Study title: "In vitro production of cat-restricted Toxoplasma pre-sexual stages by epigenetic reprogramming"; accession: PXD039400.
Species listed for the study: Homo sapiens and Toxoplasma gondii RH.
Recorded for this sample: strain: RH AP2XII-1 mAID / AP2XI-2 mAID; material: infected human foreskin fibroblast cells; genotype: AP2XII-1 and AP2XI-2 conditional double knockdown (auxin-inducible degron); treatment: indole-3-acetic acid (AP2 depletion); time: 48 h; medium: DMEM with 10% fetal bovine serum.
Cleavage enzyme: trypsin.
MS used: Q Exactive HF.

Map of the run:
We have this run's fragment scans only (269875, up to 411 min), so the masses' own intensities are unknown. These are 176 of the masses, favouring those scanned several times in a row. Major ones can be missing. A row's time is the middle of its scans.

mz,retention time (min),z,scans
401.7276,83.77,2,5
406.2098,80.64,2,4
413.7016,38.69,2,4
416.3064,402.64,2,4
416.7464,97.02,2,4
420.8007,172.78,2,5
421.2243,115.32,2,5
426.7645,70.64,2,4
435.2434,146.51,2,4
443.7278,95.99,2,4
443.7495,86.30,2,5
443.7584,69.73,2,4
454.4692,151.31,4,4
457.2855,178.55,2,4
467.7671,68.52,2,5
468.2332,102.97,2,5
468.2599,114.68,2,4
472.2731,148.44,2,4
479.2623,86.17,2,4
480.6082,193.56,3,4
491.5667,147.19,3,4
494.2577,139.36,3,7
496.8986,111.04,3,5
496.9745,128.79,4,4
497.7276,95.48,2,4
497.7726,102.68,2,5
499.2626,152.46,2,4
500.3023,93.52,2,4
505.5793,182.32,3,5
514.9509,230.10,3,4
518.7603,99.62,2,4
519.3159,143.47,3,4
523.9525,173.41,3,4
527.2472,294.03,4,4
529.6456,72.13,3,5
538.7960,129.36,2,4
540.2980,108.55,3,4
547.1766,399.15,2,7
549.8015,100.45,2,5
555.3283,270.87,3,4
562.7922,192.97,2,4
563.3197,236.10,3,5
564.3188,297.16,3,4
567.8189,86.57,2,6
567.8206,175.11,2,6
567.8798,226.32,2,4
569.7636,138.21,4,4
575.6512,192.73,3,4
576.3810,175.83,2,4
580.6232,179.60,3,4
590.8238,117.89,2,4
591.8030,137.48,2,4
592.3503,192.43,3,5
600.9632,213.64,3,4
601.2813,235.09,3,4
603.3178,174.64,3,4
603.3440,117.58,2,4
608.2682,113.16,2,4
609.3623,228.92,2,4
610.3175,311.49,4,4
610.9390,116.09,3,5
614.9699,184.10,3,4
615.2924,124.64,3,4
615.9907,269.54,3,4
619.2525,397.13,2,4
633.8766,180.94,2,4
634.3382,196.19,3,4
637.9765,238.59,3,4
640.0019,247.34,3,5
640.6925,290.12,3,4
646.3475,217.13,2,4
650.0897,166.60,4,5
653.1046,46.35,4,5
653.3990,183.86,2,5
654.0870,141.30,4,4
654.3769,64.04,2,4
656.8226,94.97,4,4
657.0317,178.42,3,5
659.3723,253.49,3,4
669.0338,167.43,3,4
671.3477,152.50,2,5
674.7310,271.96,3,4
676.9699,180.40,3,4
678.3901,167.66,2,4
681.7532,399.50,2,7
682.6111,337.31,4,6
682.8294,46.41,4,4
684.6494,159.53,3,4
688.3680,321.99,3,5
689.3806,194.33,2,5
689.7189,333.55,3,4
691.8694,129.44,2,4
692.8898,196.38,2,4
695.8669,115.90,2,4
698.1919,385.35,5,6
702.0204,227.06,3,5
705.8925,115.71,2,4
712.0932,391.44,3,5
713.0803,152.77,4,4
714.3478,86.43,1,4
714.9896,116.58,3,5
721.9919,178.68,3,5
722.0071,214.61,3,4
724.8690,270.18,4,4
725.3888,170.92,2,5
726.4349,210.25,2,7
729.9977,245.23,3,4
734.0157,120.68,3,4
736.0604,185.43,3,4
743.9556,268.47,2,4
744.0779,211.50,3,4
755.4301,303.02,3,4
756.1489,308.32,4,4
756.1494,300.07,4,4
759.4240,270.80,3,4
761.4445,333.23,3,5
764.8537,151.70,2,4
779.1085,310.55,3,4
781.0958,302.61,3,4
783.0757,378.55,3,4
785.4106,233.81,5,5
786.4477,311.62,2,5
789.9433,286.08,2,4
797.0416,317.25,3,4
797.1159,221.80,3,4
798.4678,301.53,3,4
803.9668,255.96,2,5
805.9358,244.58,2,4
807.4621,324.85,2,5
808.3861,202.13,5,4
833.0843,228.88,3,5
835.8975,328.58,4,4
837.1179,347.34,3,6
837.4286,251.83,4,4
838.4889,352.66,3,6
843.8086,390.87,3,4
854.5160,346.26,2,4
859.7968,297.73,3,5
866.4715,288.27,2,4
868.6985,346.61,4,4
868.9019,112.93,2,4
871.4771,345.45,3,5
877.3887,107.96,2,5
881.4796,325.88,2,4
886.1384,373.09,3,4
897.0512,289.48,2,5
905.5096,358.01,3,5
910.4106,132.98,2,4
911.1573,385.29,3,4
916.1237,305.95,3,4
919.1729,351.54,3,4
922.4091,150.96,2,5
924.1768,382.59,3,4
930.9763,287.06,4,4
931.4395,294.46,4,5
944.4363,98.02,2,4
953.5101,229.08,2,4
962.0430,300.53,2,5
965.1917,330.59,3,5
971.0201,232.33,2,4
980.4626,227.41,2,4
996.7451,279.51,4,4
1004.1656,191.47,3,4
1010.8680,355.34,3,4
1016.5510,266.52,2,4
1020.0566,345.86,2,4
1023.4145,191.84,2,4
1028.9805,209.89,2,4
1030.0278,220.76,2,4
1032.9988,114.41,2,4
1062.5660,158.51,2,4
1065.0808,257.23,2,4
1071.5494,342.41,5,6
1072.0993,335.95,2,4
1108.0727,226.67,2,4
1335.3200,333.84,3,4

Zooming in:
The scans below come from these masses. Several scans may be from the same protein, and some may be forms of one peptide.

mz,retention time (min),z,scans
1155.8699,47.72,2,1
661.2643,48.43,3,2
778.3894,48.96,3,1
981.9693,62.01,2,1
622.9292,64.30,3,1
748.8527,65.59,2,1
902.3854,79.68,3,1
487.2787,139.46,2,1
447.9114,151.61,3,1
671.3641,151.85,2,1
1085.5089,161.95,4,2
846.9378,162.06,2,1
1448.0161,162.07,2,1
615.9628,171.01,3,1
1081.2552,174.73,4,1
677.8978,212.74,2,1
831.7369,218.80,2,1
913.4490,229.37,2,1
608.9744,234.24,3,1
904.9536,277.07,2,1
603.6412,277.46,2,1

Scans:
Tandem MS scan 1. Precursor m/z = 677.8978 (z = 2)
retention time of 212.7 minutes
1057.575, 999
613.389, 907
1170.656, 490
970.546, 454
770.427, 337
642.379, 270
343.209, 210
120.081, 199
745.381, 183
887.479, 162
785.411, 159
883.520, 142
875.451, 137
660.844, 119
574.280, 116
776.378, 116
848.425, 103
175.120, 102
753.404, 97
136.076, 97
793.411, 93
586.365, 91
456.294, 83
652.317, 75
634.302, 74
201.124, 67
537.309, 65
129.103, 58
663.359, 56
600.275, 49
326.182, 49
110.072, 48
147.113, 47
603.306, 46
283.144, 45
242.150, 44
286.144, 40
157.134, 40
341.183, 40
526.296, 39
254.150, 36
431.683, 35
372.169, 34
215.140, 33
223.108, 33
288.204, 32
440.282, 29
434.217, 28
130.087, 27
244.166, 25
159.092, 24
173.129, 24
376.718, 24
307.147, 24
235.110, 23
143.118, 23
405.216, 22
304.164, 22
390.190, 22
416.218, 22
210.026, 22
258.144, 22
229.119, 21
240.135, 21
Candidate peptides: {"LALSSLQWLPAR": "firm, 99%"}
Source protein: Sodium/hydrogen exchanger, putative (BN1205_106600, A0A0F7V4Q2, Toxoplasma gondii)
Peak labels:
1057.575, 999 y9
613.389, 907 none
1170.656, 490 y10
970.546, 454 y8
770.427, 337 y6
642.379, 270 y5
343.209, 210 y3
120.081, 199 none
745.381, 183 none
887.479, 162 none
785.411, 159 none
883.520, 142 y7
875.451, 137 none
660.844, 119 none
574.280, 116 none
776.378, 116 none
848.425, 103 none
175.120, 102 y1
753.404, 97 y6-NH3
136.076, 97 none
793.411, 93 none
586.365, 91 none
456.294, 83 y4
652.317, 75 none
634.302, 74 none
201.124, 67 internal-LS
537.309, 65 none
129.103, 58 none
663.359, 56 none
600.275, 49 none
326.182, 49 y3-NH3
110.072, 48 none
147.113, 47 none
603.306, 46 none
283.144, 45 none
242.150, 44 internal-LQ
286.144, 40 none
157.134, 40 a2
341.183, 40 none
526.296, 39 none
254.150, 36 none
431.683, 35 none
372.169, 34 none
215.140, 33 none
223.108, 33 none
288.204, 32 none
440.282, 29 none
434.217, 28 none
130.087, 27 none
244.166, 25 none
159.092, 24 immonium W
173.129, 24 internal-LS-CO
376.718, 24 none
307.147, 24 none
235.110, 23 none
143.118, 23 none
405.216, 22 none
304.164, 22 none
390.190, 22 none
416.218, 22 none
210.026, 22 none
258.144, 22 none
229.119, 21 none
240.135, 21 none

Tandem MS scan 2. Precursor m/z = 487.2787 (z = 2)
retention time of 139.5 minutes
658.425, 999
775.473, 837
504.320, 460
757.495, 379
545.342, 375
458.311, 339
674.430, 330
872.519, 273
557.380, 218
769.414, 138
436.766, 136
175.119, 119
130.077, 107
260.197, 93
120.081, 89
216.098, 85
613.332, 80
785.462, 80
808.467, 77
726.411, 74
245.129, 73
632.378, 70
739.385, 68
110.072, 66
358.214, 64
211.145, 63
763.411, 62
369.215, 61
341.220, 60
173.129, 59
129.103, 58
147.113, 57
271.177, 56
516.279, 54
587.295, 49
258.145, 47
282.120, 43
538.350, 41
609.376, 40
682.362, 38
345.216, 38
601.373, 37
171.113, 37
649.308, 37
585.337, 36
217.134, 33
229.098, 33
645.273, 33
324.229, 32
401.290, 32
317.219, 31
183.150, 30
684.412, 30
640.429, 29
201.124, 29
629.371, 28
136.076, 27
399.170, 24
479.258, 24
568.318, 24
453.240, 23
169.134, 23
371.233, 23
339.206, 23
Candidate peptides: {"EWTVGLLR": "good, 85%"}
Peak labels:
658.425, 999 y6
775.473, 837 none
504.320, 460 none
757.495, 379 none
545.342, 375 none
458.311, 339 y4
674.430, 330 none
872.519, 273 none
557.380, 218 y5
769.414, 138 none
436.766, 136 none
175.119, 119 y1
130.077, 107 none
260.197, 93 none
120.081, 89 none
216.098, 85 none
613.332, 80 none
785.462, 80 none
808.467, 77 none
726.411, 74 none
245.129, 73 none
632.378, 70 none
739.385, 68 none
110.072, 66 none
358.214, 64 none
211.145, 63 none
763.411, 62 none
369.215, 61 none
341.220, 60 none
173.129, 59 none
129.103, 58 none
147.113, 57 none
271.177, 56 y2-NH3
516.279, 54 none
587.295, 49 none
258.145, 47 internal-TVG
282.120, 43 none
538.350, 41 none
609.376, 40 none
682.362, 38 none
345.216, 38 none
601.373, 37 none
171.113, 37 none
649.308, 37 none
585.337, 36 none
217.134, 33 none
229.098, 33 none
645.273, 33 none
324.229, 32 none
401.290, 32 y3
317.219, 31 none
183.150, 30 none
684.412, 30 none
640.429, 29 none
201.124, 29 none
629.371, 28 none
136.076, 27 none
399.170, 24 b3-H2O
479.258, 24 none
568.318, 24 none
453.240, 23 none
169.134, 23 none
371.233, 23 internal-TVGL
339.206, 23 none

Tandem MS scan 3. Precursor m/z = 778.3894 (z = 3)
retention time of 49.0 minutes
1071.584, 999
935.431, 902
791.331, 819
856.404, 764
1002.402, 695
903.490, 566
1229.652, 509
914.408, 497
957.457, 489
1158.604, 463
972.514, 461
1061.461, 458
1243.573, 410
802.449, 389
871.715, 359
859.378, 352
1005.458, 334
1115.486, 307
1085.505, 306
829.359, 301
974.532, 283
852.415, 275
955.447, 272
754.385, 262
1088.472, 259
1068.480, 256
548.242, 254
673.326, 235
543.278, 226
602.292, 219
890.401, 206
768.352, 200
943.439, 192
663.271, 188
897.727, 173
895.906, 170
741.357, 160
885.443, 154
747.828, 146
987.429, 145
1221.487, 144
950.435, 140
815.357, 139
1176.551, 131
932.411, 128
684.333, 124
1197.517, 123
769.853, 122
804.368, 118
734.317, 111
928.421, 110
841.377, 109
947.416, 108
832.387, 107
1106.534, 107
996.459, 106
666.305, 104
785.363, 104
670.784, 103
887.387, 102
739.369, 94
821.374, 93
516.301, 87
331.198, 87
Candidate peptides: {"TAEETDETKVASPATGTQQIQK": "good, 90%"}
Source protein: Dense granule protein GRA11 (TGRH88_009390, A0A7J6KCG8, Toxoplasma gondii)
Peak labels:
1071.584, 999 y10
935.431, 902 none
791.331, 819 none
856.404, 764 none
1002.402, 695 none
903.490, 566 y8
1229.652, 509 y12
914.408, 497 none
957.457, 489 none
1158.604, 463 y11
972.514, 461 none
1061.461, 458 none
1243.573, 410 none
802.449, 389 y7
871.715, 359 none
859.378, 352 none
1005.458, 334 none
1115.486, 307 none
1085.505, 306 b21-NH3++
829.359, 301 none
974.532, 283 y9
852.415, 275 none
955.447, 272 none
754.385, 262 none
1088.472, 259 none
1068.480, 256 none
548.242, 254 none
673.326, 235 none
543.278, 226 none
602.292, 219 none
890.401, 206 none
768.352, 200 none
943.439, 192 none
663.271, 188 none
897.727, 173 none
895.906, 170 none
741.357, 160 none
885.443, 154 none
747.828, 146 none
987.429, 145 b9-H2O
1221.487, 144 none
950.435, 140 none
815.357, 139 none
1176.551, 131 none
932.411, 128 none
684.333, 124 none
1197.517, 123 none
769.853, 122 none
804.368, 118 none
734.317, 111 none
928.421, 110 none
841.377, 109 none
947.416, 108 none
832.387, 107 none
1106.534, 107 none
996.459, 106 none
666.305, 104 none
785.363, 104 none
670.784, 103 none
887.387, 102 none
739.369, 94 none
821.374, 93 none
516.301, 87 none
331.198, 87 none
Likely interfering peptide: GREPASC[Carbamidomethyl]EDLC[Carbamidomethyl]GGGVGADGGGSDR/3 at m/z 779.33, with y6 548.242, y7 663.271, y9 791.331, y10 890.401, y11 947.416, b9 1002.402, y13 1061.461, b10 1115.486

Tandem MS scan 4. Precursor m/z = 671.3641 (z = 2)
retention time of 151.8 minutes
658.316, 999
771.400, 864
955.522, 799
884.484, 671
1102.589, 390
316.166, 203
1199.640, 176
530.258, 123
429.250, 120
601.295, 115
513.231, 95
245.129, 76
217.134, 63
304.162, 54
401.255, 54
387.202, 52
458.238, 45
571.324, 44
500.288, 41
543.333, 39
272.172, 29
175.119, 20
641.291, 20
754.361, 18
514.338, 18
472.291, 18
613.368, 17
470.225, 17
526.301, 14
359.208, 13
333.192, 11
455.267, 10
Candidate peptides: {"AAPFALLGAPEER": "firm, 99%"}
Source protein: Dense granule protein GRA11 (TGRH88_009390, A0A7J6KCG8, Toxoplasma gondii)
Peak labels:
658.316, 999 y6
771.400, 864 y7
955.522, 799 y9
884.484, 671 y8
1102.589, 390 y10
316.166, 203 internal-APF
1199.640, 176 y11
530.258, 123 y4
429.250, 120 internal-PFAL
601.295, 115 y5
513.231, 95 y4-NH3
245.129, 76 internal-PF
217.134, 63 internal-PF-CO
304.162, 54 y2
401.255, 54 none
387.202, 52 b4
458.238, 45 b5
571.324, 44 b6
500.288, 41 none
543.333, 39 a6
272.172, 29 none
175.119, 20 y1
641.291, 20 y6-NH3
754.361, 18 none
514.338, 18 none
472.291, 18 none
613.368, 17 none
470.225, 17 none
526.301, 14 none
359.208, 13 a4
333.192, 11 none
455.267, 10 none

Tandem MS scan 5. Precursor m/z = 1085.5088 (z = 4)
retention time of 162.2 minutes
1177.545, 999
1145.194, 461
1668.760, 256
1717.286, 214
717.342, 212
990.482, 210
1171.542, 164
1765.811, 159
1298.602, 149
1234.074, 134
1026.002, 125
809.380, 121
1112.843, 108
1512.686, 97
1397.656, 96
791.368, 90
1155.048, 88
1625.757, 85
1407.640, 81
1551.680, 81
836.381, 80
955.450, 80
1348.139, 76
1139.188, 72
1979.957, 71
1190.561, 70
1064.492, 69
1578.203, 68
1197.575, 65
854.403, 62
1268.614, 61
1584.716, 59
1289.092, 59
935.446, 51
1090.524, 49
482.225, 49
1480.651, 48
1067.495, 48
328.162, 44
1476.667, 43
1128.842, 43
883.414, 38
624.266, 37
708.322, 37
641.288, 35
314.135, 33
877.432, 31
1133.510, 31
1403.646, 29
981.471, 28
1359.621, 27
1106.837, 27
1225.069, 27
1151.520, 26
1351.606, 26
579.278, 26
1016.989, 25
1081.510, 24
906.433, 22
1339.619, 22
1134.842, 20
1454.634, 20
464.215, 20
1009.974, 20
Candidate peptides: {"QAQPDTPAPPPASEEQVESAEEAPEKLDEALETHPEDTQK": "firm, 99%"}
Source protein: Dense granule protein GRA11 (TGRH88_009390, A0A7J6KCG8, Toxoplasma gondii)
Peak labels:
1177.545, 999 y32+++
1145.194, 461 y31+++
1668.760, 256 y30++
1717.286, 214 y31++
717.342, 212 y6
990.482, 210 y17++
1171.542, 164 none
1765.811, 159 y32++
1298.602, 149 y23++
1234.074, 134 y22++
1026.002, 125 y18++
809.380, 121 b8
1112.843, 108 y30+++
1512.686, 97 y13
1397.656, 96 y12
791.368, 90 b8-H2O
1155.048, 88 y20++
1625.757, 85 y14
1407.640, 81 none
1551.680, 81 none
836.381, 80 y7-H2O
955.450, 80 y8
1348.139, 76 y24++
1139.188, 72 none
1979.957, 71 y17
1190.561, 70 y21++
1064.492, 69 none
1578.203, 68 none
1197.575, 65 y10
854.403, 62 y7
1268.614, 61 y11
1584.716, 59 y28++
1289.092, 59 none
935.446, 51 none
1090.524, 49 y19++
482.225, 49 internal-PDTPA
1480.651, 48 none
1067.495, 48 none
328.162, 44 b3
1476.667, 43 y26++
1128.842, 43 none
883.414, 38 none
624.266, 37 b6-NH3
708.322, 37 none
641.288, 35 b6
314.135, 33 internal-PDT
877.432, 31 y15++
1133.510, 31 none
1403.646, 29 y25-NH3++
981.471, 28 y17-H2O++
1359.621, 27 none
1106.837, 27 none
1225.069, 27 y22-H2O++
1151.520, 26 none
1351.606, 26 none
579.278, 26 internal-PDTPAP
1016.989, 25 y18-H2O++
1081.510, 24 y19-H2O++
906.433, 22 b9
1339.619, 22 y24-NH3++
1134.842, 20 none
1454.634, 20 none
464.215, 20 none
1009.974, 20 none

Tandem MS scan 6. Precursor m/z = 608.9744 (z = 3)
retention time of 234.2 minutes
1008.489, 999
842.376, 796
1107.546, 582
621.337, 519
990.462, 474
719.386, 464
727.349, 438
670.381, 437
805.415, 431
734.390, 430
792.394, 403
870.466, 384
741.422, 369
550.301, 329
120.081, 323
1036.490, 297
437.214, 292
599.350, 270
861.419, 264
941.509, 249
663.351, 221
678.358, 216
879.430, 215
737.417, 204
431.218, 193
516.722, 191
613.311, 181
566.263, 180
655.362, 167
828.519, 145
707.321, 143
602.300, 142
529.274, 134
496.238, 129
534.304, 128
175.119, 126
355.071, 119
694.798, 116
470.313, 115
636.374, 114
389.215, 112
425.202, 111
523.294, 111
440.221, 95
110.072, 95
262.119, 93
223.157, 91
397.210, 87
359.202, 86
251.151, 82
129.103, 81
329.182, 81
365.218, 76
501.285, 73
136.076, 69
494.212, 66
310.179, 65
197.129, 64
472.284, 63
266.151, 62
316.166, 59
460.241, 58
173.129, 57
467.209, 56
Candidate peptides: {"LSQIC[Carbamidomethyl]FAAEAAEM[Oxidation]IVR": "good, 90%"}
Source protein: CCT-beta (BN1205_103530, A0A125YLE5, Toxoplasma gondii)
Peak labels:
1008.489, 999 none
842.376, 796 none
1107.546, 582 none
621.337, 519 none
990.462, 474 none
719.386, 464 none
727.349, 438 none
670.381, 437 none
805.415, 431 none
734.390, 430 y6
792.394, 403 none
870.466, 384 y8-CH4SO
741.422, 369 none
550.301, 329 none
120.081, 323 immonium F
1036.490, 297 none
437.214, 292 none
599.350, 270 y5-CH4SO
861.419, 264 none
941.509, 249 y9-CH4SO
663.351, 221 y5
678.358, 216 none
879.430, 215 none
737.417, 204 none
431.218, 193 none
516.722, 191 none
613.311, 181 none
566.263, 180 none
655.362, 167 none
828.519, 145 none
707.321, 143 none
602.300, 142 b5
529.274, 134 none
496.238, 129 none
534.304, 128 y4
175.119, 126 y1
355.071, 119 none
694.798, 116 none
470.313, 115 y4-CH4SO
636.374, 114 none
389.215, 112 none
425.202, 111 none
523.294, 111 none
440.221, 95 none
110.072, 95 none
262.119, 93 none
223.157, 91 none
397.210, 87 none
359.202, 86 none
251.151, 82 none
129.103, 81 none
329.182, 81 b3
365.218, 76 none
501.285, 73 none
136.076, 69 none
494.212, 66 none
310.179, 65 none
197.129, 64 none
472.284, 63 none
266.151, 62 none
316.166, 59 none
460.241, 58 none
173.129, 57 a2
467.209, 56 none

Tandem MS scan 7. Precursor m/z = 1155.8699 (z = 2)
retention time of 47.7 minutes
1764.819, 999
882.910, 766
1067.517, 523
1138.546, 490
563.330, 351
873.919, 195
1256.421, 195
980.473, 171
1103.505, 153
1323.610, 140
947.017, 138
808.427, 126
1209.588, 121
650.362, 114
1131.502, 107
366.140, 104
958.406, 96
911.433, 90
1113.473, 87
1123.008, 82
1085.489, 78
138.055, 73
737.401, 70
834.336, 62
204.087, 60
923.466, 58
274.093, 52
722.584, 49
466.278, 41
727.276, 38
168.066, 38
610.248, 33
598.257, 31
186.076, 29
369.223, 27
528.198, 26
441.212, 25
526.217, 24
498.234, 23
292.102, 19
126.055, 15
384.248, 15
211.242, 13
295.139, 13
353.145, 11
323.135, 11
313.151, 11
Candidate peptides: no reliable match

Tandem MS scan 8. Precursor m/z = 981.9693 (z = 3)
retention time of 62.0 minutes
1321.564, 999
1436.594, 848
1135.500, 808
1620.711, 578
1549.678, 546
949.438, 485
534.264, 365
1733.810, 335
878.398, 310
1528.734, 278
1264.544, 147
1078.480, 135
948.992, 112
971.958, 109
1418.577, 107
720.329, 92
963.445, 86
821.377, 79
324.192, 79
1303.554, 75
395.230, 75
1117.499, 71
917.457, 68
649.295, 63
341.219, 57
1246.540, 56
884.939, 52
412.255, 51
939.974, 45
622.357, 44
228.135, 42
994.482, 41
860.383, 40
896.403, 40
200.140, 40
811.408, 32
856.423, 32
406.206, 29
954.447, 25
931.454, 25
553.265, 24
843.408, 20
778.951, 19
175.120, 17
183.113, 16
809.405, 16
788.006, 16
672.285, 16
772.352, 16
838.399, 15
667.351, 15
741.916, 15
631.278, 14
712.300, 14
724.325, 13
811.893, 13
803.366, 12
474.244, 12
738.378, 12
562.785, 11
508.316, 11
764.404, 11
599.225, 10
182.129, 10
Candidate peptides: none found

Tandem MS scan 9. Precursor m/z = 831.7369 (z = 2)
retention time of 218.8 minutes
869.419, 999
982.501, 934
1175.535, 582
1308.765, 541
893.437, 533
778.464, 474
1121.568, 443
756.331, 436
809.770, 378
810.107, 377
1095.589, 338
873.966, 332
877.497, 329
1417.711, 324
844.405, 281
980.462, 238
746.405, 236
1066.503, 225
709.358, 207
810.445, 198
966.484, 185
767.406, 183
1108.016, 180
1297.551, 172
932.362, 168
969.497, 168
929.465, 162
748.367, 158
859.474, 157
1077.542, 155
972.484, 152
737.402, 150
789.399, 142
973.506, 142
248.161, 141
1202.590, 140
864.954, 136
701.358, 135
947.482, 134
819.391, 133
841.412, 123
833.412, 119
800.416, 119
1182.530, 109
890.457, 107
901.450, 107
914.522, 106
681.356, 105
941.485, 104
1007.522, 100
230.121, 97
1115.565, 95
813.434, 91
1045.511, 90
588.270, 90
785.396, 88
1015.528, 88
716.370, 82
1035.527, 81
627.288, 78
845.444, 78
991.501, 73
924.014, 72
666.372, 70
Candidate peptides: none found

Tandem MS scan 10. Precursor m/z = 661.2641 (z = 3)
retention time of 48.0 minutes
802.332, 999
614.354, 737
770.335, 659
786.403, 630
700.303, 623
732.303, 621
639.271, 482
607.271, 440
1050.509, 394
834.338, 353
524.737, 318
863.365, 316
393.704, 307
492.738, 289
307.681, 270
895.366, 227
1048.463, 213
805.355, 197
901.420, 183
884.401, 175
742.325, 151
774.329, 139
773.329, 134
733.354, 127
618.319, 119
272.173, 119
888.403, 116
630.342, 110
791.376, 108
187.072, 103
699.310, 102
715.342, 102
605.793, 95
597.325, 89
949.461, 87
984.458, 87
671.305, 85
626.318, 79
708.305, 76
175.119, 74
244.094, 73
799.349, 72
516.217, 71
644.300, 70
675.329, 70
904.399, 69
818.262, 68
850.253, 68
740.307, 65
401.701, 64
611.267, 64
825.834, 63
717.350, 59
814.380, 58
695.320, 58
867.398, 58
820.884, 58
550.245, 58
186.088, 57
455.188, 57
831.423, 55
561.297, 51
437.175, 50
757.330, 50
Candidate peptides: none found

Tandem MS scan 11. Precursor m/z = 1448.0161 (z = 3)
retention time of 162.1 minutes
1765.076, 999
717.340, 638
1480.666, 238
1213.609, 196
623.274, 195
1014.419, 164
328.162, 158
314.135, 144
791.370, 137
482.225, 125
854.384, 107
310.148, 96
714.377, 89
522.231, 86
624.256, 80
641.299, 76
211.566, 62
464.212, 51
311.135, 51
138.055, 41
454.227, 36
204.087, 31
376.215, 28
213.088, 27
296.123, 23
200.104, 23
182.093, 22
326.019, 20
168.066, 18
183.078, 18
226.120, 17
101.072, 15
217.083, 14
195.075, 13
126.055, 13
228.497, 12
Candidate peptides: {"QAQPDTPAPPPASEEQVESAEEAPEKLDEALETHPEDTQK isolated at M+3": "tentative, 60%"}
Source protein: Dense granule protein GRA11 (TGRH88_009390, A0A7J6KCG8, Toxoplasma gondii), if the peptide is right
Peak labels:
1765.076, 999 none
717.340, 638 y6
1480.666, 238 none
1213.609, 196 none
623.274, 195 b6-H2O
1014.419, 164 none
328.162, 158 b3
314.135, 144 internal-PDT
791.370, 137 b8-H2O
482.225, 125 internal-PDTPA
854.384, 107 y7
310.148, 96 b3-H2O
714.377, 89 none
522.231, 86 b5-H2O
624.256, 80 b6-NH3
641.299, 76 b6
211.566, 62 none
464.212, 51 none
311.135, 51 b3-NH3
138.055, 41 none
454.227, 36 none
204.087, 31 none
376.215, 28 y3
213.088, 27 internal-PD
296.123, 23 internal-PDT-H2O
200.104, 23 b2
182.093, 22 b2-H2O
326.019, 20 none
168.066, 18 none
183.078, 18 b2-NH3
226.120, 17 internal-QP
101.072, 15 a1
217.083, 14 internal-DT
195.075, 13 none
126.055, 13 none
228.497, 12 none

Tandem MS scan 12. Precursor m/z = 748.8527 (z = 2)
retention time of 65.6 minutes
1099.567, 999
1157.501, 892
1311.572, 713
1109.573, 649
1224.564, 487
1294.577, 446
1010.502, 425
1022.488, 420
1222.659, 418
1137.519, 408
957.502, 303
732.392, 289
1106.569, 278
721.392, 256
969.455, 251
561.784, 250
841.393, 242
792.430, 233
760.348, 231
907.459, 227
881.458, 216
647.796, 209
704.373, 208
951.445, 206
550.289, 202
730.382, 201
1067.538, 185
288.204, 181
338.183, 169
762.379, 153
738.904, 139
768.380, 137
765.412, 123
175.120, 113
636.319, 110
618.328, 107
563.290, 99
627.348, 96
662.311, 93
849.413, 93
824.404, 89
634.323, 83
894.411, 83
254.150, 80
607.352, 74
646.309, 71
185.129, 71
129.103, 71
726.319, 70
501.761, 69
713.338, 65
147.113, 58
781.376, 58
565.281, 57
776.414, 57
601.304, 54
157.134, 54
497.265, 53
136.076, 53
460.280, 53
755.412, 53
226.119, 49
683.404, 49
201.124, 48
Candidate peptides: unidentified

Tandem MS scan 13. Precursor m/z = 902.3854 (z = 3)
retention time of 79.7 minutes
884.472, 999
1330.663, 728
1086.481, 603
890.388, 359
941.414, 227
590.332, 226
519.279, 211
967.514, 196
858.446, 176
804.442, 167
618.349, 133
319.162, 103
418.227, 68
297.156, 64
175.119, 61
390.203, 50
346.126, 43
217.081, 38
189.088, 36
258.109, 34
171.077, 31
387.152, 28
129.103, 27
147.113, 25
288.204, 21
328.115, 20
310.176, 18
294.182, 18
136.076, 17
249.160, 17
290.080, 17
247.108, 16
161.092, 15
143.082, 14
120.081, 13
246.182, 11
Candidate peptides: {"STSEESGFTC[Carbamidomethyl]EC[Carbamidomethyl]PEHYSVVTVGDK": "good, 90%"}
Source protein: EGF-like domain-containing protein (BN1205_078790, A0A0F7V059, Toxoplasma gondii)
Peak labels:
884.472, 999 none
1330.663, 728 y12
1086.481, 603 y19++
890.388, 359 y15++
941.414, 227 none
590.332, 226 none
519.279, 211 y5
967.514, 196 y9
858.446, 176 none
804.442, 167 y8
618.349, 133 y6
319.162, 103 y3
418.227, 68 y4
297.156, 64 none
175.119, 61 none
390.203, 50 none
346.126, 43 internal-SEE
217.081, 38 internal-SE
189.088, 36 b2
258.109, 34 b3-H2O
171.077, 31 b2-H2O
387.152, 28 b4-H2O
129.103, 27 y1-H2O
147.113, 25 y1
288.204, 21 none
328.115, 20 internal-SEE-H2O
310.176, 18 none
294.182, 18 none
136.076, 17 immonium Y
249.160, 17 none
290.080, 17 internal-C[Carbamidomethyl]E
247.108, 16 none
161.092, 15 a2
143.082, 14 none
120.081, 13 immonium F
246.182, 11 none

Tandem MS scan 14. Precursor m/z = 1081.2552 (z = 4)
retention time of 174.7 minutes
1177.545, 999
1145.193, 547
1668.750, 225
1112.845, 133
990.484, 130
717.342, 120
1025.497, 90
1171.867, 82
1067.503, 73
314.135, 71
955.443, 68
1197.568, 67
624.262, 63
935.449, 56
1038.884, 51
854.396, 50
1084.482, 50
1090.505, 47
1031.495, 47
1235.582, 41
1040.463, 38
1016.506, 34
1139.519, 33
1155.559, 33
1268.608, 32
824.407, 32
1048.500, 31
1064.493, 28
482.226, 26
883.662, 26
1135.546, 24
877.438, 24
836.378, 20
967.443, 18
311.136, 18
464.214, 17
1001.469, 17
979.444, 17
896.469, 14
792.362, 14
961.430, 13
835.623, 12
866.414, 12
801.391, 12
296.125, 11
Relative to scan 5, this peptide measures about 17.01 Da lighter. Shared peaks include that scan's y11, y15++, y17++, y19++, y30++, y30+++, y31+++ and y32+++. Moved by the same mass: that scan's b6 to 624.262, b8 to 792.362.
Candidate peptides: {"[Gln->pyro-Glu]-QAQPDTPAPPPASEEQVESAEEAPEKLDEALETHPEDTQK": "good, 90%"}
Source protein: Dense granule protein GRA11 (TGRH88_009390, A0A7J6KCG8, Toxoplasma gondii)
Peak labels:
1177.545, 999 y32+++
1145.193, 547 y31+++
1668.750, 225 y30++
1112.845, 133 y30+++
990.484, 130 y17++
717.342, 120 y6
1025.497, 90 none
1171.867, 82 none
1067.503, 73 none
314.135, 71 internal-PDT
955.443, 68 y8
1197.568, 67 y10
624.262, 63 b6
935.449, 56 none
1038.884, 51 none
854.396, 50 y7
1084.482, 50 y9
1090.505, 47 y19++
1031.495, 47 none
1235.582, 41 none
1040.463, 38 none
1016.506, 34 none
1139.519, 33 none
1155.559, 33 none
1268.608, 32 y11
824.407, 32 none
1048.500, 31 none
1064.493, 28 none
482.226, 26 internal-PDTPA
883.662, 26 none
1135.546, 24 none
877.438, 24 y15++
836.378, 20 y7-H2O
967.443, 18 none
311.136, 18 b3
464.214, 17 none
1001.469, 17 none
979.444, 17 none
896.469, 14 none
792.362, 14 b8
961.430, 13 none
835.623, 12 none
866.414, 12 none
801.391, 12 none
296.125, 11 internal-PDT-H2O

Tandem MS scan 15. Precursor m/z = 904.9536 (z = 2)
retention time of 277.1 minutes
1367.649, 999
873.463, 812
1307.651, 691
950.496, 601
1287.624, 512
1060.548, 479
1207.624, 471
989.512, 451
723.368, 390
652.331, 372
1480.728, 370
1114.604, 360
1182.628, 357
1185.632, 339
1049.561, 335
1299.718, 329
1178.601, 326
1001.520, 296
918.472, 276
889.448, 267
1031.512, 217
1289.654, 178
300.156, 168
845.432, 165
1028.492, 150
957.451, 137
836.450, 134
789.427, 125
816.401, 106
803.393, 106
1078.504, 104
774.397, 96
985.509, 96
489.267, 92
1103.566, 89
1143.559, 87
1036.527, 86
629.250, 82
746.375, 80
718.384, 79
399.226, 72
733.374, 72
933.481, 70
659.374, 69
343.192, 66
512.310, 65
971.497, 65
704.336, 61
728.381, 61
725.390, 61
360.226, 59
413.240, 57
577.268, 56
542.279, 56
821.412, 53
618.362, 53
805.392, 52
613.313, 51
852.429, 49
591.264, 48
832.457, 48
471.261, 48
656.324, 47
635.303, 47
Candidate peptides: {"LSQIC[Carbamidomethyl]FAAEAAEMIVR": "good, 90%"}
Source protein: CCT-beta (BN1205_103530, A0A125YLE5, Toxoplasma gondii)
Peak labels:
1367.649, 999 y12
873.463, 812 none
1307.651, 691 none
950.496, 601 none
1287.624, 512 none
1060.548, 479 y10
1207.624, 471 y11
989.512, 451 y9
723.368, 390 none
652.331, 372 none
1480.728, 370 y13
1114.604, 360 none
1182.628, 357 none
1185.632, 339 none
1049.561, 335 none
1299.718, 329 none
1178.601, 326 none
1001.520, 296 none
918.472, 276 y8
889.448, 267 none
1031.512, 217 none
1289.654, 178 none
300.156, 168 none
845.432, 165 none
1028.492, 150 none
957.451, 137 none
836.450, 134 none
789.427, 125 y7
816.401, 106 none
803.393, 106 none
1078.504, 104 none
774.397, 96 none
985.509, 96 none
489.267, 92 none
1103.566, 89 none
1143.559, 87 none
1036.527, 86 none
629.250, 82 none
746.375, 80 none
718.384, 79 y6
399.226, 72 none
733.374, 72 none
933.481, 70 none
659.374, 69 none
343.192, 66 none
512.310, 65 none
971.497, 65 y9-H2O
704.336, 61 none
728.381, 61 none
725.390, 61 none
360.226, 59 none
413.240, 57 none
577.268, 56 none
542.279, 56 none
821.412, 53 none
618.362, 53 none
805.392, 52 none
613.313, 51 none
852.429, 49 none
591.264, 48 none
832.457, 48 none
471.261, 48 none
656.324, 47 none
635.303, 47 none

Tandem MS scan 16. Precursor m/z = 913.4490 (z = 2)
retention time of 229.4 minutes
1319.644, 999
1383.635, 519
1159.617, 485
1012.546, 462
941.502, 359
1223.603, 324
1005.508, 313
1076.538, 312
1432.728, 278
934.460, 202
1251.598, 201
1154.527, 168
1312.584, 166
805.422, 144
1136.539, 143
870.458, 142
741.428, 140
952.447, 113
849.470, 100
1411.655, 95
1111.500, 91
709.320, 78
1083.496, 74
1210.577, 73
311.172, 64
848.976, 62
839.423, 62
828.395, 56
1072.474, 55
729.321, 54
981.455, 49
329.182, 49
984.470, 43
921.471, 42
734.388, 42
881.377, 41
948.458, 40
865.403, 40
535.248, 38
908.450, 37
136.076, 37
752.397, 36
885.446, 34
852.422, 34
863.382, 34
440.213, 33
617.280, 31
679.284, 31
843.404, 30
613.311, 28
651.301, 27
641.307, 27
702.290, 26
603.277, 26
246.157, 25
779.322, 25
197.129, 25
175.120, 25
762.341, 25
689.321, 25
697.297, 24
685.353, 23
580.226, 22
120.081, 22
Candidate peptides: {"LSQIC[Carbamidomethyl]FAAEAAEM[Oxidation]IVR isolated at M+1": "good, 90%"}
Source protein: CCT-beta (BN1205_103530, A0A125YLE5, Toxoplasma gondii)
Peak labels:
1319.644, 999 y12-CH4SO
1383.635, 519 y12
1159.617, 485 none
1012.546, 462 y10-CH4SO
941.502, 359 y9-CH4SO
1223.603, 324 y11
1005.508, 313 y9
1076.538, 312 y10
1432.728, 278 y13-CH4SO
934.460, 202 y8
1251.598, 201 none
1154.527, 168 none
1312.584, 166 none
805.422, 144 y7
1136.539, 143 none
870.458, 142 none
741.428, 140 y7-CH4SO
952.447, 113 none
849.470, 100 none
1411.655, 95 none
1111.500, 91 none
709.320, 78 none
1083.496, 74 none
1210.577, 73 none
311.172, 64 b3-H2O
848.976, 62 none
839.423, 62 none
828.395, 56 none
1072.474, 55 none
729.321, 54 none
981.455, 49 none
329.182, 49 b3
984.470, 43 none
921.471, 42 none
734.388, 42 y6
881.377, 41 none
948.458, 40 none
865.403, 40 none
535.248, 38 none
908.450, 37 none
136.076, 37 none
752.397, 36 none
885.446, 34 none
852.422, 34 none
863.382, 34 none
440.213, 33 none
617.280, 31 none
679.284, 31 none
843.404, 30 none
613.311, 28 none
651.301, 27 none
641.307, 27 none
702.290, 26 none
603.277, 26 none
246.157, 25 none
779.322, 25 none
197.129, 25 none
175.120, 25 y1
762.341, 25 none
689.321, 25 none
697.297, 24 none
685.353, 23 none
580.226, 22 none
120.081, 22 immonium F

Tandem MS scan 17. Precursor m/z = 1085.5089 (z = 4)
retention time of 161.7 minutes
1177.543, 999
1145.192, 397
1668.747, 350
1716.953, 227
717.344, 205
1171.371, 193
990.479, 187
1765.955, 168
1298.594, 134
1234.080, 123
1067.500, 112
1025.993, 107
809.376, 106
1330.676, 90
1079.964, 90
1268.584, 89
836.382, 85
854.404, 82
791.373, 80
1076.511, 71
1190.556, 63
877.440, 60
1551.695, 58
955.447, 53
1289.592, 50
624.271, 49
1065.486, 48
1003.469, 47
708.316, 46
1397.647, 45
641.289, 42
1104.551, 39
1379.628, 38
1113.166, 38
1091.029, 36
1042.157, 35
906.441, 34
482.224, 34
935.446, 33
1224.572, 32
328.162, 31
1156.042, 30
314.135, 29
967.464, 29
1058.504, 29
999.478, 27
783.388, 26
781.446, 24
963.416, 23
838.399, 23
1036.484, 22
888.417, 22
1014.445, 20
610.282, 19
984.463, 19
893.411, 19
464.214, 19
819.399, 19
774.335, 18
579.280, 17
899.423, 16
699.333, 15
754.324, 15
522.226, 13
Same precursor as scan 5. Shared peaks include that scan's y17++, y18++, y21++, y22++, y23++, y30++, y31+++ and y32+++.
Candidate peptides: {"QAQPDTPAPPPASEEQVESAEEAPEKLDEALETHPEDTQK": "good, 90%"}
Source protein: Dense granule protein GRA11 (TGRH88_009390, A0A7J6KCG8, Toxoplasma gondii)
Peak labels:
1177.543, 999 y32+++
1145.192, 397 y31+++
1668.747, 350 y30++
1716.953, 227 none
717.344, 205 y6
1171.371, 193 none
990.479, 187 y17++
1765.955, 168 none
1298.594, 134 y23++
1234.080, 123 y22++
1067.500, 112 none
1025.993, 107 y18++
809.376, 106 b8
1330.676, 90 none
1079.964, 90 none
1268.584, 89 none
836.382, 85 y7-H2O
854.404, 82 y7
791.373, 80 b8-H2O
1076.511, 71 none
1190.556, 63 y21++
877.440, 60 y15++
1551.695, 58 none
955.447, 53 y8
1289.592, 50 y23-H2O++
624.271, 49 b6-NH3
1065.486, 48 none
1003.469, 47 b10
708.316, 46 none
1397.647, 45 y12
641.289, 42 b6
1104.551, 39 none
1379.628, 38 y12-H2O
1113.166, 38 none
1091.029, 36 none
1042.157, 35 none
906.441, 34 b9
482.224, 34 internal-PDTPA
935.446, 33 none
1224.572, 32 none
328.162, 31 b3
1156.042, 30 none
314.135, 29 internal-PDT
967.464, 29 none
1058.504, 29 none
999.478, 27 none
783.388, 26 none
781.446, 24 none
963.416, 23 none
838.399, 23 none
1036.484, 22 none
888.417, 22 b9-H2O
1014.445, 20 none
610.282, 19 none
984.463, 19 none
893.411, 19 none
464.214, 19 none
819.399, 19 none
774.335, 18 none
579.280, 17 internal-PDTPAP
899.423, 16 none
699.333, 15 y12++
754.324, 15 none
522.226, 13 b5-H2O

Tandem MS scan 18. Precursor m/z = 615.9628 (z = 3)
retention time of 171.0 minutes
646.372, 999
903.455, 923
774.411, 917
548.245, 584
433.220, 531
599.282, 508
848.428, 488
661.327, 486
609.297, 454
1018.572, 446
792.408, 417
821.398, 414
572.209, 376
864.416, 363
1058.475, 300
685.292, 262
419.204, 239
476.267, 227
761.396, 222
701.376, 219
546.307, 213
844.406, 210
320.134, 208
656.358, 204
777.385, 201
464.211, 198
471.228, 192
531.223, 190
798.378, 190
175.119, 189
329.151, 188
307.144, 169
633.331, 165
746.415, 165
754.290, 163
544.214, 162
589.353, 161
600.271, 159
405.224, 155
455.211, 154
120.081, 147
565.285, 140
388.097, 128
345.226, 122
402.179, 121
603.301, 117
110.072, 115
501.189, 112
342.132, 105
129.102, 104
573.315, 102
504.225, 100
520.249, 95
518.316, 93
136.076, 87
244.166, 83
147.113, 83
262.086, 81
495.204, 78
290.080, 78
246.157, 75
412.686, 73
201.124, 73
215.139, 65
Candidate peptides: unidentified

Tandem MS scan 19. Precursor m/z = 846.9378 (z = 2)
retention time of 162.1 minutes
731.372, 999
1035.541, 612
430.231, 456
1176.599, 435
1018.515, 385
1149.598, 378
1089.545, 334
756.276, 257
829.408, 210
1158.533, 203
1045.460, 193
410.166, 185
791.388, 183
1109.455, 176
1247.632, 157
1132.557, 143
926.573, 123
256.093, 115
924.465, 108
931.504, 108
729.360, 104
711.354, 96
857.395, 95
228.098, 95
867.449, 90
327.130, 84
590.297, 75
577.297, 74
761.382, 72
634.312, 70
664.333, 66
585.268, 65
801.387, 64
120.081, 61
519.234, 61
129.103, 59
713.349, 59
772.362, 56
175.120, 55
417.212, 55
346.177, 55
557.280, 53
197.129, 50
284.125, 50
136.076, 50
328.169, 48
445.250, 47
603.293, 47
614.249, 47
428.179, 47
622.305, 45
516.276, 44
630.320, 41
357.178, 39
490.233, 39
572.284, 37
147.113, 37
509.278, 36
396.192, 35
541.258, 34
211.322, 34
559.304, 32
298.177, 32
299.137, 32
Candidate peptides: {"VPTFASASSLPGFPGEK isolated at M+1": "firm, 99%"}
Source protein: Sodium/hydrogen exchanger, putative (BN1205_106600, A0A0F7V4Q2, Toxoplasma gondii)
Peak labels:
731.372, 999 y7
1035.541, 612 none
430.231, 456 y4
1176.599, 435 y12
1018.515, 385 y10
1149.598, 378 none
1089.545, 334 y11
756.276, 257 none
829.408, 210 none
1158.533, 203 none
1045.460, 193 none
410.166, 185 none
791.388, 183 none
1109.455, 176 none
1247.632, 157 y13
1132.557, 143 none
926.573, 123 none
256.093, 115 none
924.465, 108 none
931.504, 108 y9
729.360, 104 none
711.354, 96 none
857.395, 95 none
228.098, 95 none
867.449, 90 none
327.130, 84 none
590.297, 75 none
577.297, 74 y5
761.382, 72 b8
634.312, 70 y6
664.333, 66 none
585.268, 65 internal-PGFPGE
801.387, 64 none
120.081, 61 immonium F
519.234, 61 none
129.103, 59 y1-H2O
713.349, 59 y7-H2O
772.362, 56 none
175.120, 55 none
417.212, 55 internal-PTFA
346.177, 55 internal-PTF
557.280, 53 none
197.129, 50 b2
284.125, 50 internal-PGE
136.076, 50 none
328.169, 48 internal-PTF-H2O
445.250, 47 b4
603.293, 47 none
614.249, 47 none
428.179, 47 none
622.305, 45 none
516.276, 44 b5
630.320, 41 none
357.178, 39 none
490.233, 39 none
572.284, 37 none
147.113, 37 y1
509.278, 36 none
396.192, 35 none
541.258, 34 none
211.322, 34 none
559.304, 32 none
298.177, 32 b3
299.137, 32 none

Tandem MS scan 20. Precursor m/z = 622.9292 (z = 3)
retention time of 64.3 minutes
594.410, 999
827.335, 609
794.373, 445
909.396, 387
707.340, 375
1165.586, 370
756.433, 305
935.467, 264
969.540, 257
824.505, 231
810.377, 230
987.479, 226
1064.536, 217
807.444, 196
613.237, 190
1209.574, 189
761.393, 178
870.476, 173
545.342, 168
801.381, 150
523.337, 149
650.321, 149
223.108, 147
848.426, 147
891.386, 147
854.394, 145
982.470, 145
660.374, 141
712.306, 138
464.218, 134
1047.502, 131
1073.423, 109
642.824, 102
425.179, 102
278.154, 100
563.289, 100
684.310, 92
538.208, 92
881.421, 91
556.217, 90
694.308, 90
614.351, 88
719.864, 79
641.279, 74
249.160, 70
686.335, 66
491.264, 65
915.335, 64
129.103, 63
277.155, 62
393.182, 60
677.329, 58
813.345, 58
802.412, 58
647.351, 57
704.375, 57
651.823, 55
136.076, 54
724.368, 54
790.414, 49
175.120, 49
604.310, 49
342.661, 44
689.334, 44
Candidate peptides: {"GEHTMGVDMDSGSVADMK": "firm, 99%"}
Source protein: CCT-beta (BN1205_103530, A0A125YLE5, Toxoplasma gondii)
Peak labels:
594.410, 999 none
827.335, 609 b8
794.373, 445 y8
909.396, 387 y9
707.340, 375 y7
1165.586, 370 none
756.433, 305 none
935.467, 264 none
969.540, 257 none
824.505, 231 none
810.377, 230 none
987.479, 226 none
1064.536, 217 none
807.444, 196 none
613.237, 190 b6
1209.574, 189 none
761.393, 178 none
870.476, 173 none
545.342, 168 none
801.381, 150 none
523.337, 149 none
650.321, 149 y6
223.108, 147 none
848.426, 147 none
891.386, 147 y9-H2O
854.394, 145 none
982.470, 145 none
660.374, 141 none
712.306, 138 b7
464.218, 134 y4
1047.502, 131 none
1073.423, 109 b10
642.824, 102 none
425.179, 102 b4
278.154, 100 y2
563.289, 100 y5
684.310, 92 a7
538.208, 92 b5-H2O
881.421, 91 none
556.217, 90 b5
694.308, 90 b7-H2O
614.351, 88 none
719.864, 79 none
641.279, 74 none
249.160, 70 none
686.335, 66 none
491.264, 65 none
915.335, 64 none
129.103, 63 y1-H2O
277.155, 62 none
393.182, 60 y3
677.329, 58 none
813.345, 58 none
802.412, 58 none
647.351, 57 none
704.375, 57 none
651.823, 55 none
136.076, 54 none
724.368, 54 none
790.414, 49 none
175.120, 49 none
604.310, 49 none
342.661, 44 none
689.334, 44 y7-H2O

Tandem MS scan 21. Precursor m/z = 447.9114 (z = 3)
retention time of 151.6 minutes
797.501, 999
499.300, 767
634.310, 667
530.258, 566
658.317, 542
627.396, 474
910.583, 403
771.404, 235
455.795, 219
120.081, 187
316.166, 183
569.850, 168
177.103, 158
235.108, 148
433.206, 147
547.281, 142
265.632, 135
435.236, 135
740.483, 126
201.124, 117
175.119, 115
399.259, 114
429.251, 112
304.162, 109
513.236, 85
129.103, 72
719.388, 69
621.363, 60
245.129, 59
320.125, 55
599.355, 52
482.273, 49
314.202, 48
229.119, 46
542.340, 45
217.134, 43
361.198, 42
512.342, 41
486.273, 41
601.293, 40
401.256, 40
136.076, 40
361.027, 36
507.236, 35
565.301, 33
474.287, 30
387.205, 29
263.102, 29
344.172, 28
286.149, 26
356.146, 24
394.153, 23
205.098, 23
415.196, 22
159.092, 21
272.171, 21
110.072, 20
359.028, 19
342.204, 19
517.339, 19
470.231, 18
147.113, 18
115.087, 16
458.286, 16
Same neutral mass as scan 4, in a different charge state and at about the same time. Shared peaks include scan 4's b4, y1, y2, y4, y5, y6 and y7.
Candidate peptides: {"AAPFALLGAPEER": "firm, 99%"}
Source protein: Dense granule protein GRA11 (TGRH88_009390, A0A7J6KCG8, Toxoplasma gondii)
Peak labels:
797.501, 999 none
499.300, 767 none
634.310, 667 none
530.258, 566 y4
658.317, 542 y6
627.396, 474 none
910.583, 403 none
771.404, 235 y7
455.795, 219 none
120.081, 187 immonium F
316.166, 183 internal-APF
569.850, 168 none
177.103, 158 none
235.108, 148 none
433.206, 147 y3
547.281, 142 none
265.632, 135 y4++
435.236, 135 none
740.483, 126 none
201.124, 117 none
175.119, 115 y1
399.259, 114 none
429.251, 112 internal-PFAL
304.162, 109 y2
513.236, 85 y4-NH3
129.103, 72 none
719.388, 69 none
621.363, 60 none
245.129, 59 none
320.125, 55 none
599.355, 52 internal-PFALLG
482.273, 49 none
314.202, 48 none
229.119, 46 none
542.340, 45 none
217.134, 43 none
361.198, 42 none
512.342, 41 none
486.273, 41 none
601.293, 40 y5
401.256, 40 none
136.076, 40 none
361.027, 36 none
507.236, 35 none
565.301, 33 none
474.287, 30 none
387.205, 29 b4
263.102, 29 none
344.172, 28 none
286.149, 26 y2-H2O
356.146, 24 internal-PEE
394.153, 23 none
205.098, 23 none
415.196, 22 y3-H2O
159.092, 21 none
272.171, 21 none
110.072, 20 none
359.028, 19 none
342.204, 19 none
517.339, 19 none
470.231, 18 none
147.113, 18 none
115.087, 16 a2
458.286, 16 none
Likely interfering peptide: GFDILGIKPVQR/3 at m/z 448.27, with b2 205.098, b3 320.125, y4 499.300, y5 627.396, y6 740.483, y7 797.501, y8 910.583

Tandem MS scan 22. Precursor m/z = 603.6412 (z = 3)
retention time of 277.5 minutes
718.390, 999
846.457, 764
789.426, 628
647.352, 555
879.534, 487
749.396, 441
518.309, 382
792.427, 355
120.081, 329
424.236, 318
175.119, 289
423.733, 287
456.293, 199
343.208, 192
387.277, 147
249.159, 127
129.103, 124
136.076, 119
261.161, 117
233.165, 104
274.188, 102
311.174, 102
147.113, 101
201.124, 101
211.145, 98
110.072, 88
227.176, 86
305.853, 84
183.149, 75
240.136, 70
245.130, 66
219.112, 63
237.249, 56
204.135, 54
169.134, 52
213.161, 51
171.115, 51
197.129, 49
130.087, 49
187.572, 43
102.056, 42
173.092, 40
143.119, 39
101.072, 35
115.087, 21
Compared with scan 6, the neutral mass is about 16.00 Da lighter. Recurring here: scan 6's y1. Moved by the same mass: scan 6's y4 to 518.309, y5 to 647.352, y6 to 718.390.
Candidate peptides: {"LSQIC[Carbamidomethyl]FAAEAAEMIVR": "firm, 99%"}
Source protein: CCT-beta (BN1205_103530, A0A125YLE5, Toxoplasma gondii)
Peak labels:
718.390, 999 y6
846.457, 764 none
789.426, 628 y7
647.352, 555 y5
879.534, 487 none
749.396, 441 none
518.309, 382 y4
792.427, 355 none
120.081, 329 immonium F
424.236, 318 none
175.119, 289 y1
423.733, 287 none
456.293, 199 none
343.208, 192 none
387.277, 147 y3
249.159, 127 none
129.103, 124 none
136.076, 119 none
261.161, 117 none
233.165, 104 none
274.188, 102 y2
311.174, 102 b3-H2O
147.113, 101 none
201.124, 101 b2
211.145, 98 none
110.072, 88 none
227.176, 86 none
305.853, 84 none
183.149, 75 none
240.136, 70 none
245.130, 66 internal-MI
219.112, 63 internal-FA
237.249, 56 none
204.135, 54 none
169.134, 52 none
213.161, 51 internal-IV
171.115, 51 none
197.129, 49 none
130.087, 49 none
187.572, 43 none
102.056, 42 immonium E
173.092, 40 none
143.119, 39 none
101.072, 35 immonium Q
115.087, 21 none

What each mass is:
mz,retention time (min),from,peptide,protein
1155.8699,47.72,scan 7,unassigned,-
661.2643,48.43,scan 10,unassigned,-
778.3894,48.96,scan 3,TAEETDETKVASPATGTQQIQK,Dense granule protein GRA11 (A0A7J6KCG8)
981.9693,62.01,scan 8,unassigned,-
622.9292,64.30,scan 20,GEHTMGVDMDSGSVADMK,CCT-beta (A0A125YLE5)
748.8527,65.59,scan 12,unassigned,-
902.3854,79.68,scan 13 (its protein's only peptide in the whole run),STSEESGFTC[Carbamidomethyl]EC[Carbamidomethyl]PEHYSVVTVGDK,EGF-like domain-containing protein (A0A0F7V059) (rests on one peptide)
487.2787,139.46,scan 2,EWTVGLLR,-
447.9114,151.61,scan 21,AAPFALLGAPEER,Dense granule protein GRA11 (A0A7J6KCG8)
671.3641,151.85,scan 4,AAPFALLGAPEER,Dense granule protein GRA11 (A0A7J6KCG8)
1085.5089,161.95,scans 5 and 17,QAQPDTPAPPPASEEQVESAEEAPEKLDEALETHPEDTQK,Dense granule protein GRA11 (A0A7J6KCG8)
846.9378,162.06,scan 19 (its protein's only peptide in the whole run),VPTFASASSLPGFPGEK isolated at M+1,"Sodium/hydrogen exchanger, putative (A0A0F7V4Q2) (rests on one peptide)"
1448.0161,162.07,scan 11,QAQPDTPAPPPASEEQVESAEEAPEKLDEALETHPEDTQK isolated at M+3 (uncertain),"Dense granule protein GRA11 (A0A7J6KCG8), if the peptide is right"
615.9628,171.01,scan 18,unassigned,-
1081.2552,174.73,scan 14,[Gln->pyro-Glu]-QAQPDTPAPPPASEEQVESAEEAPEKLDEALETHPEDTQK,Dense granule protein GRA11 (A0A7J6KCG8)
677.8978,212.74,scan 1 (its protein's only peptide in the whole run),LALSSLQWLPAR,"Sodium/hydrogen exchanger, putative (A0A0F7V4Q2) (rests on one peptide)"
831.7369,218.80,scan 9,unassigned,-
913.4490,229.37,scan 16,LSQIC[Carbamidomethyl]FAAEAAEM[Oxidation]IVR isolated at M+1,CCT-beta (A0A125YLE5)
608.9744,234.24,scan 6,LSQIC[Carbamidomethyl]FAAEAAEM[Oxidation]IVR,CCT-beta (A0A125YLE5)
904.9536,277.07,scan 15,LSQIC[Carbamidomethyl]FAAEAAEMIVR,CCT-beta (A0A125YLE5)
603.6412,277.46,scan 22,LSQIC[Carbamidomethyl]FAAEAAEMIVR,CCT-beta (A0A125YLE5)

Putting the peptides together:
- Scans 1 and 19: 2 peptides of Sodium/hydrogen exchanger, putative (BN1205_106600, A0A0F7V4Q2, Toxoplasma gondii). These scans cover residues 661-672 and 1335-1351 of its 1593 residues.
- Scans 3, 4, 5, 14, 17 and 21: 3 peptides of Dense granule protein GRA11 (TGRH88_009390, A0A7J6KCG8, Toxoplasma gondii). These scans cover residues 136-157 and 306-358 of its 471 residues. Scan 11 may belong here too.
- Scans 6, 15, 16, 20 and 22: 2 peptides of CCT-beta (BN1205_103530, A0A125YLE5, Toxoplasma gondii). These scans cover residues 509-526 and 538-553 of its 568 residues.